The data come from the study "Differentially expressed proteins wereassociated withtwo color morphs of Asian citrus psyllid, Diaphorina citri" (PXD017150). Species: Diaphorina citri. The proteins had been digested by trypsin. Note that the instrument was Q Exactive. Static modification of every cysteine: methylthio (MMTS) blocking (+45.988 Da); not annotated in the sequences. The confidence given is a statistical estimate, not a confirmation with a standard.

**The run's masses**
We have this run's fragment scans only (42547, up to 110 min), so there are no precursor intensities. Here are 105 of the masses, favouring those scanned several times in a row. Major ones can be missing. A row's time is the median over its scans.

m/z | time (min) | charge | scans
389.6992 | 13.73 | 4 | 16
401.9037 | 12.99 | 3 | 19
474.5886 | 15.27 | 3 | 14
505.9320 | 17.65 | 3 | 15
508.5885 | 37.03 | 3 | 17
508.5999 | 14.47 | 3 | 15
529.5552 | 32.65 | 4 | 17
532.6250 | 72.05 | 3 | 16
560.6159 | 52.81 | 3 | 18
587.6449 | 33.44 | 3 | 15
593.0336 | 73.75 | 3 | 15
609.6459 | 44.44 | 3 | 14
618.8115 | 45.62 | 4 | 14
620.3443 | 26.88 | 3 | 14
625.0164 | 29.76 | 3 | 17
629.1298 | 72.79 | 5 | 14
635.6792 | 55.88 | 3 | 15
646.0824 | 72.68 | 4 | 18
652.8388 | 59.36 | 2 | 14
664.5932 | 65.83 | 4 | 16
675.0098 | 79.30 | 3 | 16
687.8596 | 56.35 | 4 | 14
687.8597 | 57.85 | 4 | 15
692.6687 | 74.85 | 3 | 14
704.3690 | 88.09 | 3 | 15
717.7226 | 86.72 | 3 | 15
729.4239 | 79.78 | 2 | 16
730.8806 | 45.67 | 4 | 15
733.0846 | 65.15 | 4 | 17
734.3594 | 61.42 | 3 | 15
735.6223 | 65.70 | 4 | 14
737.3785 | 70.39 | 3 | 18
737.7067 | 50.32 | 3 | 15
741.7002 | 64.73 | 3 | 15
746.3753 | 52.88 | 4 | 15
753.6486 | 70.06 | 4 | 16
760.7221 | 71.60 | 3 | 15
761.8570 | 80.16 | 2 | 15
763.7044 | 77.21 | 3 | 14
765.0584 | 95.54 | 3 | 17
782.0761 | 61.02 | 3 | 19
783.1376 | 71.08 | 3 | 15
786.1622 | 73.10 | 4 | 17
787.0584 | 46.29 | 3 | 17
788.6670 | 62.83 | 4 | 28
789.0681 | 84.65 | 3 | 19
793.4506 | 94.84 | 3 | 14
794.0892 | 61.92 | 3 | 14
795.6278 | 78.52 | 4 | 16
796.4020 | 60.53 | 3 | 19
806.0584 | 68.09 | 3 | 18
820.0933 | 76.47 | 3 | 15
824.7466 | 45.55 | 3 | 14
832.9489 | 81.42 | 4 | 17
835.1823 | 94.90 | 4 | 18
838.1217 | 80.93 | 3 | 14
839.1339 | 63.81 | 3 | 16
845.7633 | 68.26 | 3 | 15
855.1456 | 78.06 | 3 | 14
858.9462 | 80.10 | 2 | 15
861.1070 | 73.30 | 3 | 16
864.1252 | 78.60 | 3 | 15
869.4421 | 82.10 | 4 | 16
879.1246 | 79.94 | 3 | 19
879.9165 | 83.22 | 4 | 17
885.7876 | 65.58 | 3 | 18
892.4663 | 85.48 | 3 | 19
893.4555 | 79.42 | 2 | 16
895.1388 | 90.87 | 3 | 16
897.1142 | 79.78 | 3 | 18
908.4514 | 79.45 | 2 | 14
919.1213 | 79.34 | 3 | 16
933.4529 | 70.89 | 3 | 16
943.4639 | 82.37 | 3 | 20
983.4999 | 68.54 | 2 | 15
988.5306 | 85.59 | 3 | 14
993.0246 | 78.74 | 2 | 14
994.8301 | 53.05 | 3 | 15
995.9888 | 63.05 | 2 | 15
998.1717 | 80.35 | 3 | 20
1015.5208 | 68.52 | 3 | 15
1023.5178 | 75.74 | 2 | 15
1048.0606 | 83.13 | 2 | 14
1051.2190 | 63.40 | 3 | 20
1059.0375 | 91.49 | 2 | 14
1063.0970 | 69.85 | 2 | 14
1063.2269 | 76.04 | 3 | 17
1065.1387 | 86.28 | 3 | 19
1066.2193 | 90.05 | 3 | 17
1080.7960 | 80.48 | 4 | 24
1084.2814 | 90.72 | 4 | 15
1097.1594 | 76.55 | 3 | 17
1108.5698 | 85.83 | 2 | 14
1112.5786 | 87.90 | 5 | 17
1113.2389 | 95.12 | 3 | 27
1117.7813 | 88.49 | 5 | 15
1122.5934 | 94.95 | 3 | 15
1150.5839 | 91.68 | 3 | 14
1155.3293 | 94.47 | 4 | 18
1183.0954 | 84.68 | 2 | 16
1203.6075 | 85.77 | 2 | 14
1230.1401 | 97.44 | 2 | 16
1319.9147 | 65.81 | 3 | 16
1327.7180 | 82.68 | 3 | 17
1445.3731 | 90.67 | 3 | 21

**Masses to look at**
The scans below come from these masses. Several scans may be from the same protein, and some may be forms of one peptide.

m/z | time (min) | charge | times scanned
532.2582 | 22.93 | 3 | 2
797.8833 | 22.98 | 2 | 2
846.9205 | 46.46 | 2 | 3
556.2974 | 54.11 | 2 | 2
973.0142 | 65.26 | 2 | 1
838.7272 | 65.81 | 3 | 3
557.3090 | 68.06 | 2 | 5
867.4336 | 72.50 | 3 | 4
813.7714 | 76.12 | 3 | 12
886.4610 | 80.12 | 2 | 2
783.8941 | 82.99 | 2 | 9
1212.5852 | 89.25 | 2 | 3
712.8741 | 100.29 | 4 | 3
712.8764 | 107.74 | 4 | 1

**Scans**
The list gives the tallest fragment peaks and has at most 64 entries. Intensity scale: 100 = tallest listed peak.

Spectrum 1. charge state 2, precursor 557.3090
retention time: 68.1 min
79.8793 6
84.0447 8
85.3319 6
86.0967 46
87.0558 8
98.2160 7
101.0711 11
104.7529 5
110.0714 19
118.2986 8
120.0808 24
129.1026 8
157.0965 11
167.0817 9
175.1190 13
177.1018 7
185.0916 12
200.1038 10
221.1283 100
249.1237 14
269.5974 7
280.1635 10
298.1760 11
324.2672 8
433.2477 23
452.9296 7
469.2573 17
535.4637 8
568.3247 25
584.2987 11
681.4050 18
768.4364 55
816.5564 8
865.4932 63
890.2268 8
Interpretation: TFPSLVFFR (0.99)
From: Uncharacterized protein LOC103525042 (LOC103525042, A0A1S4ET08)
Marked peaks:
- immonium L/I, 86.0967
- immonium F, 120.0808
- int PS-CO, 157.0965
- int PS-H2O, 167.0817
- y1, 175.1190
- int PS, 185.0916
- a2, 221.1283
- b2, 249.1237
- int PSL-H2O, 280.1635
- int PSL, 298.1760
- y7^2, 433.2477
- y3, 469.2573
- y4, 568.3247
- y5, 681.4050
- y6, 768.4364
- y7, 865.4932

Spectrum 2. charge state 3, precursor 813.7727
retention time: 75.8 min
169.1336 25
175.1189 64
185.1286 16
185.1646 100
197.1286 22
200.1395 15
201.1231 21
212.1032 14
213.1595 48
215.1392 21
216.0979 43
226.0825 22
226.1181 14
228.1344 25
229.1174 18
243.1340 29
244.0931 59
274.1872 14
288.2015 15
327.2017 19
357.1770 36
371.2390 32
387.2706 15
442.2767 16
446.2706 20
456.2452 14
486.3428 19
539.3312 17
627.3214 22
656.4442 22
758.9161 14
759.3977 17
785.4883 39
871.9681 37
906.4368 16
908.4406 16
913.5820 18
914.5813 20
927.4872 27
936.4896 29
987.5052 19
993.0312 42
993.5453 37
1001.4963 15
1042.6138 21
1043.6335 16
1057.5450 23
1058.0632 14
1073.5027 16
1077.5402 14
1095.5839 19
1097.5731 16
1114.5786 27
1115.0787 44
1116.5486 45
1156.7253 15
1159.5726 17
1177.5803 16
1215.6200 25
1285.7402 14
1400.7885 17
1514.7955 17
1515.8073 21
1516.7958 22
Interpretation: VLNELENIDDELEKEGIVIVR (0.99)
From: Uncharacterized protein LOC103525042 (LOC103525042, A0A1S4ET08)
Marked peaks:
- y1, 175.1189
- a2, 185.1646
- b2, 213.1595
- y2, 274.1872
- b3, 327.2017
- int LNE, 357.1770
- y3, 387.2706
- b4, 456.2452
- y4, 486.3428
- y6, 656.4442
- y7, 785.4883
- y8, 913.5820
- y8+i, 914.5813
- y13, 1514.7955
- y13+i, 1515.8073

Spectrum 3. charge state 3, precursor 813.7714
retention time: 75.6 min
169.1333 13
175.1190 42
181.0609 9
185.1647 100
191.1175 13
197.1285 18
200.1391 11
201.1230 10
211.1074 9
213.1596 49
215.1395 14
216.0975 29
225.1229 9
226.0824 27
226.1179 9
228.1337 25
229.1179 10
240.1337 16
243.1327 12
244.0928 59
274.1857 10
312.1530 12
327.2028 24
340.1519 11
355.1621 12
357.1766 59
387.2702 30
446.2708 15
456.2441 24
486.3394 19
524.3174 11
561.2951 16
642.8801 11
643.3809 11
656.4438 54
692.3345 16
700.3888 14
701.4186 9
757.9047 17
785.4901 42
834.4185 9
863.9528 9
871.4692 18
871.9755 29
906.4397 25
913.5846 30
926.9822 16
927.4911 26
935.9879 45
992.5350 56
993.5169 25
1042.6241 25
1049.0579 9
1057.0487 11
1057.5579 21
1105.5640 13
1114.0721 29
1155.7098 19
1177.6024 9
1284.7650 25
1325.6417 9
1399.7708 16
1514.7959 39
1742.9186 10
The same precursor as scan 2 and at about the same time. Recurring here: scan 2's y1, y2, y3, y4, y6, y7, y8 and y13.
Interpretation: VLNELENIDDELEKEGIVIVR (0.99)
From: Uncharacterized protein LOC103525042 (LOC103525042, A0A1S4ET08)
Marked peaks:
- y1, 175.1190
- a2, 185.1647
- int LN-CO, 200.1391
- int ID-CO, 201.1230
- b2, 213.1596
- int EL-CO, 215.1395
- int NE-CO, 216.0975
- int EL-H2O, 225.1229
- int NE-H2O, 226.0824
- int LN, 228.1337
- int ID, 229.1179
- int EL, 243.1327
- int NE, 244.0928
- y2, 274.1857
- b3, 327.2028
- int LNE, 357.1766
- y3, 387.2702
- b4, 456.2441
- y4, 486.3394
- y11^2, 642.8801
- y11^2+i, 643.3809
- y6, 656.4438
- y12^2, 700.3888
- y13^2, 757.9047
- y7, 785.4901
- y15^2, 871.4692
- y15^2+i, 871.9755
- y8, 913.5846
- y16-H2O^2, 926.9822
- y16-H2O^2+i, 927.4911
- y16^2, 935.9879
- y17^2, 992.5350
- y9, 1042.6241
- y18^2, 1057.0487
- y18^2+i, 1057.5579
- y19-NH3^2, 1105.5640
- y19^2, 1114.0721
- y10, 1155.7098
- y11, 1284.7650
- y12, 1399.7708
- y13, 1514.7959

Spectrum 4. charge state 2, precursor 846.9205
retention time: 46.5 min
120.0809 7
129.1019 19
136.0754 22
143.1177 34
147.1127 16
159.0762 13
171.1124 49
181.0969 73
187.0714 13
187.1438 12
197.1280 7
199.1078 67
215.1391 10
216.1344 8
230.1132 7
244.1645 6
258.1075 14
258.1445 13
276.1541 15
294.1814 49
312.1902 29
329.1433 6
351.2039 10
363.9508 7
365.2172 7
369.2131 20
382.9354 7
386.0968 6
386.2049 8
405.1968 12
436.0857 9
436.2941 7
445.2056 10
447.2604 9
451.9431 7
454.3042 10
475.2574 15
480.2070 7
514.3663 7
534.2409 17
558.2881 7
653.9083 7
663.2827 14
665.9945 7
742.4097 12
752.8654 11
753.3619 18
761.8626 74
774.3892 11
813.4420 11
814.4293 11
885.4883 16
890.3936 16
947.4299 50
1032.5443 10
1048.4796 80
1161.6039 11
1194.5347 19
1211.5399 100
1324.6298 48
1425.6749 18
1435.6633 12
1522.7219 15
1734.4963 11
Interpretation: GIPTLYTGNLEEEEK (0.99)
From: Uncharacterized protein LOC103525042 (LOC103525042, A0A1S4ET08)
Marked peaks:
- y1-H2O, 129.1019
- immonium Y, 136.0754
- a2, 143.1177
- y1, 147.1127
- int TG, 159.0762
- b2, 171.1124
- int PT-H2O, 181.0969
- int TL-CO, 187.1438
- int TL-H2O, 197.1280
- int PT, 199.1078
- int TL, 215.1391
- y2-H2O, 258.1445
- y2, 276.1541
- int IPT-H2O, 294.1814
- int IPT, 312.1902
- b4-H2O, 351.2039
- b4, 369.2131
- int TGNL, 386.2049
- y3, 405.1968
- int PTLY, 475.2574
- y4, 534.2409
- y5, 663.2827
- y13-H2O^2, 752.8654
- y13-H2O^2+i, 753.3619
- y13^2, 761.8626
- y8, 947.4299
- y9, 1048.4796
- y10, 1211.5399
- y11, 1324.6298
- y12, 1425.6749
- y13, 1522.7219

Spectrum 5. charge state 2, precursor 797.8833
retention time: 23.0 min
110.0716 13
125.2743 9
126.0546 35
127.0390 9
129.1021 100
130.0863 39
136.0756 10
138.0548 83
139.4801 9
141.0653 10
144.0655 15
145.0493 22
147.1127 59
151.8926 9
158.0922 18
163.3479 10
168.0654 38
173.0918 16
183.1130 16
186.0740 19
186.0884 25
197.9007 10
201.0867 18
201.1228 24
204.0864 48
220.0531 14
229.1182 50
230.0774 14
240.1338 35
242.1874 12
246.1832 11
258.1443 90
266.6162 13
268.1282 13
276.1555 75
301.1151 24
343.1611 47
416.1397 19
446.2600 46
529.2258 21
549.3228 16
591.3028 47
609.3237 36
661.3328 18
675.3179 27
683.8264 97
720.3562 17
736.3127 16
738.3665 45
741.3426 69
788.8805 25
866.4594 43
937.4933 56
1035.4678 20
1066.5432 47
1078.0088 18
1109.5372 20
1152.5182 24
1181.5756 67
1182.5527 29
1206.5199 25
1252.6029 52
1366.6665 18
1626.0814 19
Interpretation: IDNADEAKEYGIEK (0.99)
From: Uncharacterized protein LOC103525042 (LOC103525042, A0A1S4ET08)
Marked peaks:
- y1-H2O, 129.1021
- y1-NH3, 130.0863
- immonium Y, 136.0756
- y1, 147.1127
- int NA-CO, 158.0922
- int EA-CO, 173.0918
- int NA, 186.0884
- int EA, 201.0867
- a2, 201.1228
- b2, 229.1182
- int DN, 230.0774
- y2-H2O, 258.1443
- y2, 276.1555
- int DNA, 301.1151
- b3, 343.1611
- int DNAD, 416.1397
- y4, 446.2600
- b5, 529.2258
- y5, 609.3237
- y12-NH3^2, 675.3179
- y12^2, 683.8264
- y6-H2O, 720.3562
- y6, 738.3665
- y13^2, 741.3426
- parent-H2O^2, 788.8805
- y7, 866.4594
- y8, 937.4933
- y9, 1066.5432
- y10, 1181.5756
- b11, 1206.5199
- y11, 1252.6029

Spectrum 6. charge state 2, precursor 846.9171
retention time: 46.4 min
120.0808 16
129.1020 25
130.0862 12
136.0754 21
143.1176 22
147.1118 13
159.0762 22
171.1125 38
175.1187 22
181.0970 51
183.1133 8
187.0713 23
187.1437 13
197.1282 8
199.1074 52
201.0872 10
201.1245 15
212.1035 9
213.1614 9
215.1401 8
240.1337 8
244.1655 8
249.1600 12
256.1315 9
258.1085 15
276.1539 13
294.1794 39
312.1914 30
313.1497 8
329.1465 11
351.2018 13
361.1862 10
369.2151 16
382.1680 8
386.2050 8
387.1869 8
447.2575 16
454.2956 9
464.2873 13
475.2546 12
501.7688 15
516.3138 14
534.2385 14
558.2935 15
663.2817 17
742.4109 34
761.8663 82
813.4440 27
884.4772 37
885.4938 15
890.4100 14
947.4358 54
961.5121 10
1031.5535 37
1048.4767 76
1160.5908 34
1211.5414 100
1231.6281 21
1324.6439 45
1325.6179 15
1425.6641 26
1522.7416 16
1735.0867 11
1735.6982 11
The same precursor as scan 4 and at about the same time. Recurring here: that scan's y5, y8, y9, y10, y11, y12, y13 and y13^2.
Interpretation: GIPTLYTGNLEEEEK (0.99)
From: Uncharacterized protein LOC103525042 (LOC103525042, A0A1S4ET08)
Marked peaks:
- y1-H2O, 129.1020
- y1-NH3, 130.0862
- immonium Y, 136.0754
- a2, 143.1176
- y1, 147.1118
- int TG, 159.0762
- b2, 171.1125
- int PT-H2O, 181.0970
- int TL-CO, 187.1437
- int TL-H2O, 197.1282
- int PT, 199.1074
- int TL, 215.1401
- y2, 276.1539
- int IPT-H2O, 294.1794
- int IPT, 312.1914
- b4-H2O, 351.2018
- b4, 369.2151
- int TGNL, 386.2050
- y3-H2O, 387.1869
- b5-H2O, 464.2873
- int PTLY, 475.2546
- y4, 534.2385
- y5, 663.2817
- y13^2, 761.8663
- y7, 890.4100
- y8, 947.4358
- y9, 1048.4767
- y10, 1211.5414
- y11, 1324.6439
- y12, 1425.6641
- y13, 1522.7416

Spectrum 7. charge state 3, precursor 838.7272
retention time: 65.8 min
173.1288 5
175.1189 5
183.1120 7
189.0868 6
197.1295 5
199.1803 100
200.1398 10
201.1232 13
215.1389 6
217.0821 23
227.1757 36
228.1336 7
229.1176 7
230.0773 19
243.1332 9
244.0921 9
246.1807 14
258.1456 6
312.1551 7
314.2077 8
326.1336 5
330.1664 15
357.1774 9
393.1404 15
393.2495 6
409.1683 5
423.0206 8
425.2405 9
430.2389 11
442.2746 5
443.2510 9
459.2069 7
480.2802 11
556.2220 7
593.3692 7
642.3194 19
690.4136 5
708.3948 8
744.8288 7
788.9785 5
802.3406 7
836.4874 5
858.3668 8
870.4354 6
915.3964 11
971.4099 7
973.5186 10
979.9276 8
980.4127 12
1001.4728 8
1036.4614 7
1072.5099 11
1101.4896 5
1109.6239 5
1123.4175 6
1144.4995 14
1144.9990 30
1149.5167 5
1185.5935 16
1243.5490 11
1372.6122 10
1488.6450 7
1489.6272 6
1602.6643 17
Interpretation: IISELENIDDECEEKDISFVK (0.99)
From: Uncharacterized protein LOC103525042 (LOC103525042, A0A1S4ET08)
Marked peaks:
- int IS-CO, 173.1288
- int IS-H2O, 183.1120
- int SE-CO, 189.0868
- y3^2, 197.1295
- a2, 199.1803
- int NI-CO, 200.1398
- int IS, 201.1232
- int EL-CO, 215.1389
- int SE, 217.0821
- b2, 227.1757
- int NI, 228.1336
- int ID, 229.1176
- int EL, 243.1332
- int EN, 244.0921
- y2, 246.1807
- int EK, 258.1456
- int ISE-H2O, 312.1551
- b3, 314.2077
- int ISE, 330.1664
- int LEN, 357.1774
- y3, 393.2495
- b4-H2O, 425.2405
- b4, 443.2510
- int SELE, 459.2069
- y4, 480.2802
- y5, 593.3692
- y6, 708.3948
- y7, 836.4874
- y14^2, 858.3668
- y15^2, 915.3964
- y16-NH3^2, 971.4099
- y16^2, 979.9276
- y17^2, 1036.4614
- y19^2, 1144.4995
- y19^2+i, 1144.9990
- y11, 1372.6122
- y13, 1602.6643

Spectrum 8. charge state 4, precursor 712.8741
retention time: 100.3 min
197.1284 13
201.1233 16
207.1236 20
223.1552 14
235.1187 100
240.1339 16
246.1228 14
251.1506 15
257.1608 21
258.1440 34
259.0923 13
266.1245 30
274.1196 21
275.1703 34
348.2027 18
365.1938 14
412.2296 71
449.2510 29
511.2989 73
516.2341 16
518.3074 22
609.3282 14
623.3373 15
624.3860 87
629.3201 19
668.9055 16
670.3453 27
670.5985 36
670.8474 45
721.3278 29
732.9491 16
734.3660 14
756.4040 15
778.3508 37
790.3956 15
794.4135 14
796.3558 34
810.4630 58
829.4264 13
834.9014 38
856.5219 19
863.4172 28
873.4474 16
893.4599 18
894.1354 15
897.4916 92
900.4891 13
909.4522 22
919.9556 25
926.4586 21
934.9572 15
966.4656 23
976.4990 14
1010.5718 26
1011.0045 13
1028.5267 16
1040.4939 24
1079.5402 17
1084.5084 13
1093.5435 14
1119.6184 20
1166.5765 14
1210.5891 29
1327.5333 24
Interpretation: GIPHIFEGDLMKEEELLSWLVHQK (0.99)
From: Uncharacterized protein LOC103525042 (LOC103525042, A0A1S4ET08)
Marked peaks:
- int LS, 201.1233
- int PH-CO, 207.1236
- int HI-CO, 223.1552
- int PH, 235.1187
- int SW-CO, 246.1228
- int HI, 251.1506
- y2-H2O, 257.1608
- y2-NH3, 258.1440
- int EE, 259.0923
- int HQ, 266.1245
- int SW, 274.1196
- y2, 275.1703
- int IPH, 348.2027
- int VHQ, 365.1938
- y3, 412.2296
- y7^2, 449.2510
- y4, 511.2989
- b5, 518.3074
- y5, 624.3860
- y22^4, 670.3453
- y22^4+i, 670.5985
- y22^4+2i, 670.8474
- b13^2, 734.3660
- b7, 794.4135
- y6, 810.4630
- b15^2, 863.4172
- y22^3, 893.4599
- y7, 897.4916
- b16^2, 919.9556
- b9, 966.4656
- b17^2, 976.4990
- y8, 1010.5718
- b18-H2O^2, 1011.0045
- b10, 1079.5402
- b11, 1210.5891

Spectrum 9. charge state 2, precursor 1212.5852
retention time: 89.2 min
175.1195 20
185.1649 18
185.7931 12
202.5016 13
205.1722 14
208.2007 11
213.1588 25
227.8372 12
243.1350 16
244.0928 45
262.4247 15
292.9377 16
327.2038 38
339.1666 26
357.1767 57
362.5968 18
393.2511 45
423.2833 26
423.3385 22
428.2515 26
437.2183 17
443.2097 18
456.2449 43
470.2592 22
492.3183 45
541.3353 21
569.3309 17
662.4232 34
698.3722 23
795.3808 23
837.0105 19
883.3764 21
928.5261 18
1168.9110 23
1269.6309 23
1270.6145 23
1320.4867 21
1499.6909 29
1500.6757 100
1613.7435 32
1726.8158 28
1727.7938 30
Interpretation: VLNELENIDDECDTLGIVFVK (0.99)
From: Uncharacterized protein LOC103525042 (LOC103525042, A0A1S4ET08)
Marked peaks:
- a2, 185.1649
- b2, 213.1588
- b3, 327.2038
- int LNE-H2O, 339.1666
- int LNE, 357.1767
- y3, 393.2511
- a4, 428.2515
- b4, 456.2449
- int LNEL, 470.2592
- y4, 492.3183
- a5, 541.3353
- b5, 569.3309
- y6, 662.4232
- b6, 698.3722
- b7-NH3, 795.3808
- y11, 1269.6309
- y13, 1499.6909
- y15, 1726.8158

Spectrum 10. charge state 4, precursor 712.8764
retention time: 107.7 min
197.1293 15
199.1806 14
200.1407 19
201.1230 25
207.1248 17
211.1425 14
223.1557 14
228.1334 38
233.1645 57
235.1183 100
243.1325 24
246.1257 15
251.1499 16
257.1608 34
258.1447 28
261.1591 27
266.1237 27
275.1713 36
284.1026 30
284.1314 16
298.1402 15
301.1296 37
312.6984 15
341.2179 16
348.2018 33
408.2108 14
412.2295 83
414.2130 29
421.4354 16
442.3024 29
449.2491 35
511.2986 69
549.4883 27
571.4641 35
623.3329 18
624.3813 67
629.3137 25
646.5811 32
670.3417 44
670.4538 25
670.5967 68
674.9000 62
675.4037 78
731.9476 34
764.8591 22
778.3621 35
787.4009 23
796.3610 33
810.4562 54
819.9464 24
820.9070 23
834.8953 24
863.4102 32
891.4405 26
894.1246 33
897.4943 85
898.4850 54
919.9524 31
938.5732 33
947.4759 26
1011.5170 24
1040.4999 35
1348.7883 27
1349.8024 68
Same precursor as scan 8, but 7 min later. Recurring here: scan 8's y2, y3, y4, y5, y6, y7, y7^2 and y22^4.
Interpretation: GIPHIFEGDLMKEEELLSWLVHQK (0.90)
From: Uncharacterized protein LOC103525042 (LOC103525042, A0A1S4ET08)
Marked peaks:
- y2-H2O, 257.1608
- y2-NH3, 258.1447
- y2, 275.1713
- y5^2, 312.6984
- int IPH, 348.2018
- y3, 412.2295
- y7^2, 449.2491
- y4, 511.2986
- y5, 624.3813
- y22^4, 670.3417
- y22^4+i, 670.5967
- y6, 810.4562
- y13^2, 819.9464
- b15^2, 863.4102
- y7, 897.4943
- b16^2, 919.9524

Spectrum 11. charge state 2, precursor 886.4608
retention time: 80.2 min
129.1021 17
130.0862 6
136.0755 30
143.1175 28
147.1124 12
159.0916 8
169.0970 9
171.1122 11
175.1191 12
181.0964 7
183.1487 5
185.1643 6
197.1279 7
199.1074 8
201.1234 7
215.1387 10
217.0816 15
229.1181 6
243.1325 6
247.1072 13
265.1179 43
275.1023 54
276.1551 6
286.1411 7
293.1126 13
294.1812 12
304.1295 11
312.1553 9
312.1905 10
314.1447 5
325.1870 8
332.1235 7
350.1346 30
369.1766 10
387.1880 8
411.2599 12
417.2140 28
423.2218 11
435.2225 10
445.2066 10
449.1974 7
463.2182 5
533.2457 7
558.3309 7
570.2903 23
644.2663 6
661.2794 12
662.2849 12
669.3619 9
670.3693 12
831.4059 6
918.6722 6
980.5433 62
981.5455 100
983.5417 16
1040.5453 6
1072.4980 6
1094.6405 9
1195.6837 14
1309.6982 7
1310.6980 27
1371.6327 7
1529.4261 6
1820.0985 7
Interpretation: EYGIDTIPTLVFFEK (0.99)
From: Uncharacterized protein LOC103525042 (LOC103525042, A0A1S4ET08)
Marked peaks:
- y1-H2O, 129.1021
- y1-NH3, 130.0862
- immonium Y, 136.0755
- y1, 147.1124
- a2, 265.1179
- b2-H2O, 275.1023
- y2, 276.1551
- int GID, 286.1411
- b2, 293.1126
- int TIP-H2O, 294.1812
- int TIP, 312.1905
- b3-H2O, 332.1235
- b3, 350.1346
- int GIDT, 387.1880
- int PTLV, 411.2599
- y3, 423.2218
- a4, 435.2225
- b4-H2O, 445.2066
- b4, 463.2182
- int PTLVF, 558.3309
- y4, 570.2903
- b6-H2O, 661.2794
- y5, 669.3619
- y8, 980.5433
- y11, 1309.6982

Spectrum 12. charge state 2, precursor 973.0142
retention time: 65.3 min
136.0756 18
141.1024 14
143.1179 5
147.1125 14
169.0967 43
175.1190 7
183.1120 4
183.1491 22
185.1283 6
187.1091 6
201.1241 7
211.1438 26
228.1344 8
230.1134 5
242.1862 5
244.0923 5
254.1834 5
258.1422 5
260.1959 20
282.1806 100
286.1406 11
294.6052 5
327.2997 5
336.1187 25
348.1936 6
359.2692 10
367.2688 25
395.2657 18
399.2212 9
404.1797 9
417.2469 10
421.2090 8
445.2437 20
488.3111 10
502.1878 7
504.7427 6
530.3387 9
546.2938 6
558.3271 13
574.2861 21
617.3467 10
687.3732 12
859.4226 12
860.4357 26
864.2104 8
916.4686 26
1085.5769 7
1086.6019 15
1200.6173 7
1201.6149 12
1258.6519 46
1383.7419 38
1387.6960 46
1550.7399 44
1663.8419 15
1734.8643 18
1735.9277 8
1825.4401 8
Interpretation: IPALYEGDLLNEEEVLK (0.99)
From: Uncharacterized protein LOC103525042 (LOC103525042, A0A1S4ET08)
Marked peaks:
- immonium Y, 136.0756
- int PA-CO, 141.1024
- y1, 147.1125
- int PA, 169.0967
- a2, 183.1491
- int AL, 185.1283
- b2, 211.1438
- int LN, 228.1344
- y2-H2O, 242.1862
- int NE, 244.0923
- a3, 254.1834
- y2, 260.1959
- b3, 282.1806
- int GDL, 286.1406
- int ALY, 348.1936
- y3, 359.2692
- a4, 367.2688
- b4, 395.2657
- int GDLL, 399.2212
- int PALY, 445.2437
- y4, 488.3111
- b5, 558.3271
- int PALYE, 574.2861
- y5, 617.3467
- b6, 687.3732
- b8, 859.4226
- y7, 860.4357
- y16^2, 916.4686
- b10, 1085.5769
- y9, 1086.6019
- y10, 1201.6149
- y11, 1258.6519
- y12, 1387.6960
- y13, 1550.7399
- y14, 1663.8419
- y15, 1734.8643

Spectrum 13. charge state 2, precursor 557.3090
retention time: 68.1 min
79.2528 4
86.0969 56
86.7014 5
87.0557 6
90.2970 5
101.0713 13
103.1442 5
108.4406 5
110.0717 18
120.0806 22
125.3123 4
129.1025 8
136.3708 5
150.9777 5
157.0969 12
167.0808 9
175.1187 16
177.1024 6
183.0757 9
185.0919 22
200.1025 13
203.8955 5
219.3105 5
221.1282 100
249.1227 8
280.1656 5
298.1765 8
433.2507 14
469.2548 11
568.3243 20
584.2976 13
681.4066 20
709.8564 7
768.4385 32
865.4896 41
The same precursor as scan 1 and at about the same time. Shared peaks include that scan's b2, y1, y3, y4, y5, y6, y7 and y7^2.
Interpretation: TFPSLVFFR (0.99)
From: Uncharacterized protein LOC103525042 (LOC103525042, A0A1S4ET08)
Marked peaks:
- immonium L/I, 86.0969
- immonium F, 120.0806
- int PS-CO, 157.0969
- int PS-H2O, 167.0808
- y1, 175.1187
- int PS, 185.0919
- a2, 221.1282
- b2, 249.1227
- int PSL-H2O, 280.1656
- int PSL, 298.1765
- y7^2, 433.2507
- y3, 469.2548
- y4, 568.3243
- y5, 681.4066
- y6, 768.4385
- y7, 865.4896

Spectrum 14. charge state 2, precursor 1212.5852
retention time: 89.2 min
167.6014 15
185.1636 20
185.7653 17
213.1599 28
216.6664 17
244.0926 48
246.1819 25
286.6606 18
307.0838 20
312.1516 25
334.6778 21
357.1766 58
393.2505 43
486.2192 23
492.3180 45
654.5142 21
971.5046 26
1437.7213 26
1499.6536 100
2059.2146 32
The same precursor as scan 9 and at about the same time. The peaks in common include that scan's b2, y3 and y4.
Interpretation: VLNELENIDDECDTLGIVFVK (0.90)
From: Uncharacterized protein LOC103525042 (LOC103525042, A0A1S4ET08)
Marked peaks:
- a2, 185.1636
- b2, 213.1599
- int NE, 244.0926
- y2, 246.1819
- int LNE, 357.1766
- y3, 393.2505
- int NELE, 486.2192
- y4, 492.3180

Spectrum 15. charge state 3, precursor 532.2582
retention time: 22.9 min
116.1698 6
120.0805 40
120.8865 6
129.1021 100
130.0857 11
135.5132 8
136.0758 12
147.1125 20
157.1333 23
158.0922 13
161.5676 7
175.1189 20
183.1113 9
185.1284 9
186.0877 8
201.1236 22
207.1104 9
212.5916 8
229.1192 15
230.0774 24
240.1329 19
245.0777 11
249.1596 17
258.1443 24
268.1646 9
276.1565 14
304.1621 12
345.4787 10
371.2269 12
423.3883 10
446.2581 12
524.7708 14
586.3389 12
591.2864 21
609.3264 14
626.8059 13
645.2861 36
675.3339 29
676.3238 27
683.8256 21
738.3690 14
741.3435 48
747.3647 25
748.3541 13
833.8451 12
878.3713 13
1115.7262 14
The same neutral mass as scan 5, in a different charge state and at about the same time. Shared peaks include scan 5's b2, y1, y2, y4, y5, y6, y12^2 and y13^2.
Interpretation: IDNADEAKEYGIEK (0.99)
From: Uncharacterized protein LOC103525042 (LOC103525042, A0A1S4ET08)
Marked peaks:
- y1-H2O, 129.1021
- y1-NH3, 130.0857
- immonium Y, 136.0758
- y1, 147.1125
- a2, 201.1236
- b2, 229.1192
- y2-H2O, 258.1443
- y2, 276.1565
- y3-H2O, 371.2269
- y4, 446.2581
- y9-H2O^2, 524.7708
- y10^2, 591.2864
- y5, 609.3264
- y11^2, 626.8059
- y12^2, 683.8256
- y6, 738.3690
- y13^2, 741.3435

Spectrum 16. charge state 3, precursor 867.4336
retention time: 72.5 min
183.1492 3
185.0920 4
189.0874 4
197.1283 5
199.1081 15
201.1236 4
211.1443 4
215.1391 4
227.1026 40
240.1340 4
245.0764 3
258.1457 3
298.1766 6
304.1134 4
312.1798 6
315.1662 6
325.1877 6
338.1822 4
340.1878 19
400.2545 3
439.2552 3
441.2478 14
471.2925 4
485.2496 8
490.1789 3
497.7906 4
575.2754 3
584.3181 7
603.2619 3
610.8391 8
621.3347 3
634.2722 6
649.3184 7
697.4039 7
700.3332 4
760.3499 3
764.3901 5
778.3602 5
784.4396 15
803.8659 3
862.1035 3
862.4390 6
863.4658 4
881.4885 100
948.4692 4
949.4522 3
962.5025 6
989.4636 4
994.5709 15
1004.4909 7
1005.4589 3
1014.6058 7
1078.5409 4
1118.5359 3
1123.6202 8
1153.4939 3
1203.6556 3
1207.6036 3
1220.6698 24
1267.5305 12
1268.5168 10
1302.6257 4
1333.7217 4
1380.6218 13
Interpretation: TSDEGIEKEYDLPELPSLVFYR (0.99)
From: Uncharacterized protein LOC103525042 (LOC103525042, A0A1S4ET08)
Marked peaks:
- int LP-CO, 183.1492
- int PS, 185.0920
- b2, 189.0874
- int PE-CO, 199.1081
- int SL, 201.1236
- int LP, 211.1443
- int PE, 227.1026
- int EK-H2O, 240.1340
- int DE, 245.0764
- int EK, 258.1457
- int LPS, 298.1766
- b3, 304.1134
- y2, 338.1822
- int LPE, 340.1878
- y7^2, 441.2478
- y3, 485.2496
- b5, 490.1789
- y8^2, 497.7906
- y4, 584.3181
- b6, 603.2619
- y10^2, 610.8391
- b11^2, 634.2722
- y5, 697.4039
- y6, 784.4396
- b14^2, 803.8659
- y14-NH3^2, 862.4390
- y7, 881.4885
- y8, 994.5709
- y9, 1123.6202
- y10-NH3, 1203.6556
- y10, 1220.6698
- b11, 1267.5305
- b12, 1380.6218

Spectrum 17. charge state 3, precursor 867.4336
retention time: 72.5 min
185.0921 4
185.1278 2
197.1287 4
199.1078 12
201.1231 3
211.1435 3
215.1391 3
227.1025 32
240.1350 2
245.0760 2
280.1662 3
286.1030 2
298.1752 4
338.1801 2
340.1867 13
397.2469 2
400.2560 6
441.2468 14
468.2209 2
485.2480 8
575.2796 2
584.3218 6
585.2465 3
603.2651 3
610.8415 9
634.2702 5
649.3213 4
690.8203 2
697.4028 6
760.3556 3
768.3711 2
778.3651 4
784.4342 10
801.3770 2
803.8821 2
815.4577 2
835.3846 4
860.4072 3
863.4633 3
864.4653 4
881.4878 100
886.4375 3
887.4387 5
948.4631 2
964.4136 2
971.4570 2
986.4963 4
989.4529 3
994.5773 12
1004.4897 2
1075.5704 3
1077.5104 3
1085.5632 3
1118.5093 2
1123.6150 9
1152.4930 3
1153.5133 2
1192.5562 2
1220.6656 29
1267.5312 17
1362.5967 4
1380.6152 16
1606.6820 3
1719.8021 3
The same precursor as scan 16 and at about the same time. Shared peaks include that scan's y5, y6, y7, y7^2, y8, y9, y10 and y10^2.
Interpretation: TSDEGIEKEYDLPELPSLVFYR (0.99)
From: Uncharacterized protein LOC103525042 (LOC103525042, A0A1S4ET08)
Marked peaks:
- int PS, 185.0921
- int PE-CO, 199.1078
- int SL, 201.1231
- int LP, 211.1435
- int PE, 227.1025
- int DE, 245.0760
- int LPS-H2O, 280.1662
- b3-H2O, 286.1030
- int LPS, 298.1752
- y2, 338.1801
- int LPE, 340.1867
- int PSLV, 397.2469
- y7^2, 441.2468
- y3-NH3, 468.2209
- y3, 485.2480
- y4, 584.3218
- b6-H2O, 585.2465
- b6, 603.2651
- y10^2, 610.8415
- b11^2, 634.2702
- b12^2, 690.8203
- y5, 697.4028
- y6, 784.4342
- b8, 860.4072
- y7-H2O, 863.4633
- y7-NH3, 864.4653
- y7, 881.4878
- b9, 989.4529
- y8, 994.5773
- y18-H2O^2, 1075.5704
- y9, 1123.6150
- b10, 1152.4930
- y10, 1220.6656
- b11, 1267.5312
- b12-H2O, 1362.5967
- b12, 1380.6152
- b14, 1606.6820
- b15, 1719.8021

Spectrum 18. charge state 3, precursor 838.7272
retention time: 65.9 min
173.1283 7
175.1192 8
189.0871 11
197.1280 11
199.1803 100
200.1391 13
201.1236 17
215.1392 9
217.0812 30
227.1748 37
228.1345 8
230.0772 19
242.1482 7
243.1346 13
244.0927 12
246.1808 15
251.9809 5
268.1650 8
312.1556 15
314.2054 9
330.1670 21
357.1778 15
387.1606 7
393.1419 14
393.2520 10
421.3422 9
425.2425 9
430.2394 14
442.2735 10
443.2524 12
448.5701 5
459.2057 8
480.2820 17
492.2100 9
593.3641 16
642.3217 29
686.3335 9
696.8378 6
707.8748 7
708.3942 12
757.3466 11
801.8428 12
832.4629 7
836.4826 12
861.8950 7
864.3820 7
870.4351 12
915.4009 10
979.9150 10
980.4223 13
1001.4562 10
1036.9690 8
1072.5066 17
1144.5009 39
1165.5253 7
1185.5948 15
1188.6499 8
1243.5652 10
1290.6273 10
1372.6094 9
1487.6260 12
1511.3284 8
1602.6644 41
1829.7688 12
The same precursor as scan 7 and at about the same time. Shared peaks include that scan's y5, y6, y7, y11, y13, y15^2, y16^2 and y19^2.
Interpretation: IISELENIDDECEEKDISFVK (0.99)
From: Uncharacterized protein LOC103525042 (LOC103525042, A0A1S4ET08)
Marked peaks:
- int IS-CO, 173.1283
- int SE-CO, 189.0871
- y3^2, 197.1280
- a2, 199.1803
- int NI-CO, 200.1391
- int IS, 201.1236
- int EL-CO, 215.1392
- int SE, 217.0812
- b2, 227.1748
- int NI, 228.1345
- int EL, 243.1346
- int EN, 244.0927
- y2, 246.1808
- int ISE-H2O, 312.1556
- b3, 314.2054
- int ISE, 330.1670
- int LEN, 357.1778
- y3, 393.2520
- b4-H2O, 425.2425
- b4, 443.2524
- int SELE, 459.2057
- y4, 480.2820
- y5, 593.3641
- y6, 708.3942
- y13^2, 801.8428
- y7, 836.4826
- y15^2, 915.4009
- y16^2, 979.9150
- y16^2+i, 980.4223
- y19^2, 1144.5009
- y10, 1243.5652
- y11, 1372.6094
- y12, 1487.6260
- y13, 1602.6644
- y15, 1829.7688

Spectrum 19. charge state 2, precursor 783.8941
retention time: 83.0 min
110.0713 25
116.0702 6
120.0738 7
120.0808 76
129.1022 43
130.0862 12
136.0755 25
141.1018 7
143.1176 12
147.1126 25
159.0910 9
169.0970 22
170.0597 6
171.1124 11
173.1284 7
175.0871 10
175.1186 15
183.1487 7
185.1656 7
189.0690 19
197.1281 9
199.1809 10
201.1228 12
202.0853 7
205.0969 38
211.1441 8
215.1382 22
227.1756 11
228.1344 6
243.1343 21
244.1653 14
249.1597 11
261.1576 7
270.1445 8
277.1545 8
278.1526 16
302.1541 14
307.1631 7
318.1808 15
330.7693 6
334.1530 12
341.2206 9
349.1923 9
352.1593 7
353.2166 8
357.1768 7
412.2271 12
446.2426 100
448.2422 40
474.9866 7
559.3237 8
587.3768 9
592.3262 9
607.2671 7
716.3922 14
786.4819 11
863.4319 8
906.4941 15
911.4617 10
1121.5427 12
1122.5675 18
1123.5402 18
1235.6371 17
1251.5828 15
Interpretation: no confident match

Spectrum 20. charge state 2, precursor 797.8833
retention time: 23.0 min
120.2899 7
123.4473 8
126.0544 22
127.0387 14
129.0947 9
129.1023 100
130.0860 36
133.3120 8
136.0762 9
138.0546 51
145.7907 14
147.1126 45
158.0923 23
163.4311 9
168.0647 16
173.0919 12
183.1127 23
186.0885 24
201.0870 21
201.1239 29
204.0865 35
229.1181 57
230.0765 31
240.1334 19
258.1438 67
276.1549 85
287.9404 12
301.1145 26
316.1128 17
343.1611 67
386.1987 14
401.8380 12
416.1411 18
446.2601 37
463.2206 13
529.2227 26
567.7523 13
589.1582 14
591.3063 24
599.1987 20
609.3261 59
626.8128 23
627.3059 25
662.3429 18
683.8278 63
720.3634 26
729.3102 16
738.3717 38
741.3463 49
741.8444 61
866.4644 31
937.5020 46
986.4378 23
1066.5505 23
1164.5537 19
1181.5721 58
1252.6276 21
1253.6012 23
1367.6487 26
Same precursor as scan 5 and at about the same time. The peaks in common include scan 5's y6, y7, y8, y9, y10, y11, y12^2 and y13^2.
Interpretation: IDNADEAKEYGIEK (0.99)
From: Uncharacterized protein LOC103525042 (LOC103525042, A0A1S4ET08)
Marked peaks:
- y1-H2O, 129.1023
- y1-NH3, 130.0860
- immonium Y, 136.0762
- y1, 147.1126
- int NA-CO, 158.0923
- int EA-CO, 173.0919
- int NA, 186.0885
- int EA, 201.0870
- a2, 201.1239
- b2, 229.1181
- int DN, 230.0765
- y2-H2O, 258.1438
- y2, 276.1549
- int DNA, 301.1145
- int ADE, 316.1128
- b3, 343.1611
- int DNAD, 416.1411
- y4, 446.2601
- int EYGI, 463.2206
- b5, 529.2227
- y5-H2O, 591.3063
- y5, 609.3261
- y11^2, 626.8128
- y12^2, 683.8278
- y6-H2O, 720.3634
- b7, 729.3102
- y6, 738.3717
- y13^2, 741.3463
- y13^2+i, 741.8444
- y7, 866.4644
- y8, 937.5020
- b9, 986.4378
- y9, 1066.5505
- y10-NH3, 1164.5537
- y10, 1181.5721
- y11, 1252.6276

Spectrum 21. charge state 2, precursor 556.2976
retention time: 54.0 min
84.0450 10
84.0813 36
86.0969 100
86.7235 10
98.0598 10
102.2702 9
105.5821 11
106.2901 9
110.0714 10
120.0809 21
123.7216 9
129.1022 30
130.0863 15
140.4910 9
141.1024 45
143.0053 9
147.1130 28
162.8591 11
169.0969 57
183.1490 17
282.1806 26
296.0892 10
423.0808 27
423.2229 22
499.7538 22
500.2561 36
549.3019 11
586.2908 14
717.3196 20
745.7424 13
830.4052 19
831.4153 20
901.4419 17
Interpretation: IPALMYFEK (0.99)
From: Uncharacterized protein LOC103525042 (LOC103525042, A0A1S4ET08)
Marked peaks:
- immonium E-H2O, 84.0450
- immonium K-NH3, 84.0813
- immonium L/I, 86.0969
- immonium F, 120.0809
- y1-H2O, 129.1022
- y1-NH3, 130.0863
- int PA-CO, 141.1024
- y1, 147.1130
- int PA, 169.0969
- a2, 183.1490
- b3, 282.1806
- y3, 423.2229
- y8^2, 499.7538
- y4, 586.2908
- y5, 717.3196
- y6, 830.4052
- y6+i, 831.4153
- y7, 901.4419

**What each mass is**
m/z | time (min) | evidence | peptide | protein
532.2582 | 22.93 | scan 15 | IDNADEAKEYGIEK | Uncharacterized protein LOC103525042 (A0A1S4ET08)
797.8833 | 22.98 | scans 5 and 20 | IDNADEAKEYGIEK | Uncharacterized protein LOC103525042 (A0A1S4ET08)
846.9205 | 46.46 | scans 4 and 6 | GIPTLYTGNLEEEEK | Uncharacterized protein LOC103525042 (A0A1S4ET08)
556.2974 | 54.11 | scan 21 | IPALMYFEK | Uncharacterized protein LOC103525042 (A0A1S4ET08)
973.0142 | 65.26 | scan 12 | IPALYEGDLLNEEEVLK | Uncharacterized protein LOC103525042 (A0A1S4ET08)
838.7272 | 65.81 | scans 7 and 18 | IISELENIDDECEEKDISFVK | Uncharacterized protein LOC103525042 (A0A1S4ET08)
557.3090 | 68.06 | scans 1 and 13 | TFPSLVFFR | Uncharacterized protein LOC103525042 (A0A1S4ET08)
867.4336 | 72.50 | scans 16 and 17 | TSDEGIEKEYDLPELPSLVFYR | Uncharacterized protein LOC103525042 (A0A1S4ET08)
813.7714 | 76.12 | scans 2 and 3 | VLNELENIDDELEKEGIVIVR | Uncharacterized protein LOC103525042 (A0A1S4ET08)
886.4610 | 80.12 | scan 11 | EYGIDTIPTLVFFEK | Uncharacterized protein LOC103525042 (A0A1S4ET08)
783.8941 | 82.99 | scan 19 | unknown | -
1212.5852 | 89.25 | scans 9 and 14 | VLNELENIDDECDTLGIVFVK | Uncharacterized protein LOC103525042 (A0A1S4ET08)
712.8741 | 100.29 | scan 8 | GIPHIFEGDLMKEEELLSWLVHQK | Uncharacterized protein LOC103525042 (A0A1S4ET08)
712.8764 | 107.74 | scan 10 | GIPHIFEGDLMKEEELLSWLVHQK | Uncharacterized protein LOC103525042 (A0A1S4ET08)

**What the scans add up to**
- Scans 1, 2, 3, 4, 5, 6, 7, 8, 9, 10, 11, 12, 13, 14, 15, 16, 17, 18, 20 and 21: 11 peptides of Uncharacterized protein LOC103525042 (LOC103525042, A0A1S4ET08). These scans cover residues 27-85, 161-199, 237-257, 282-298, 378-386 and 452-494 of its 1208 residues.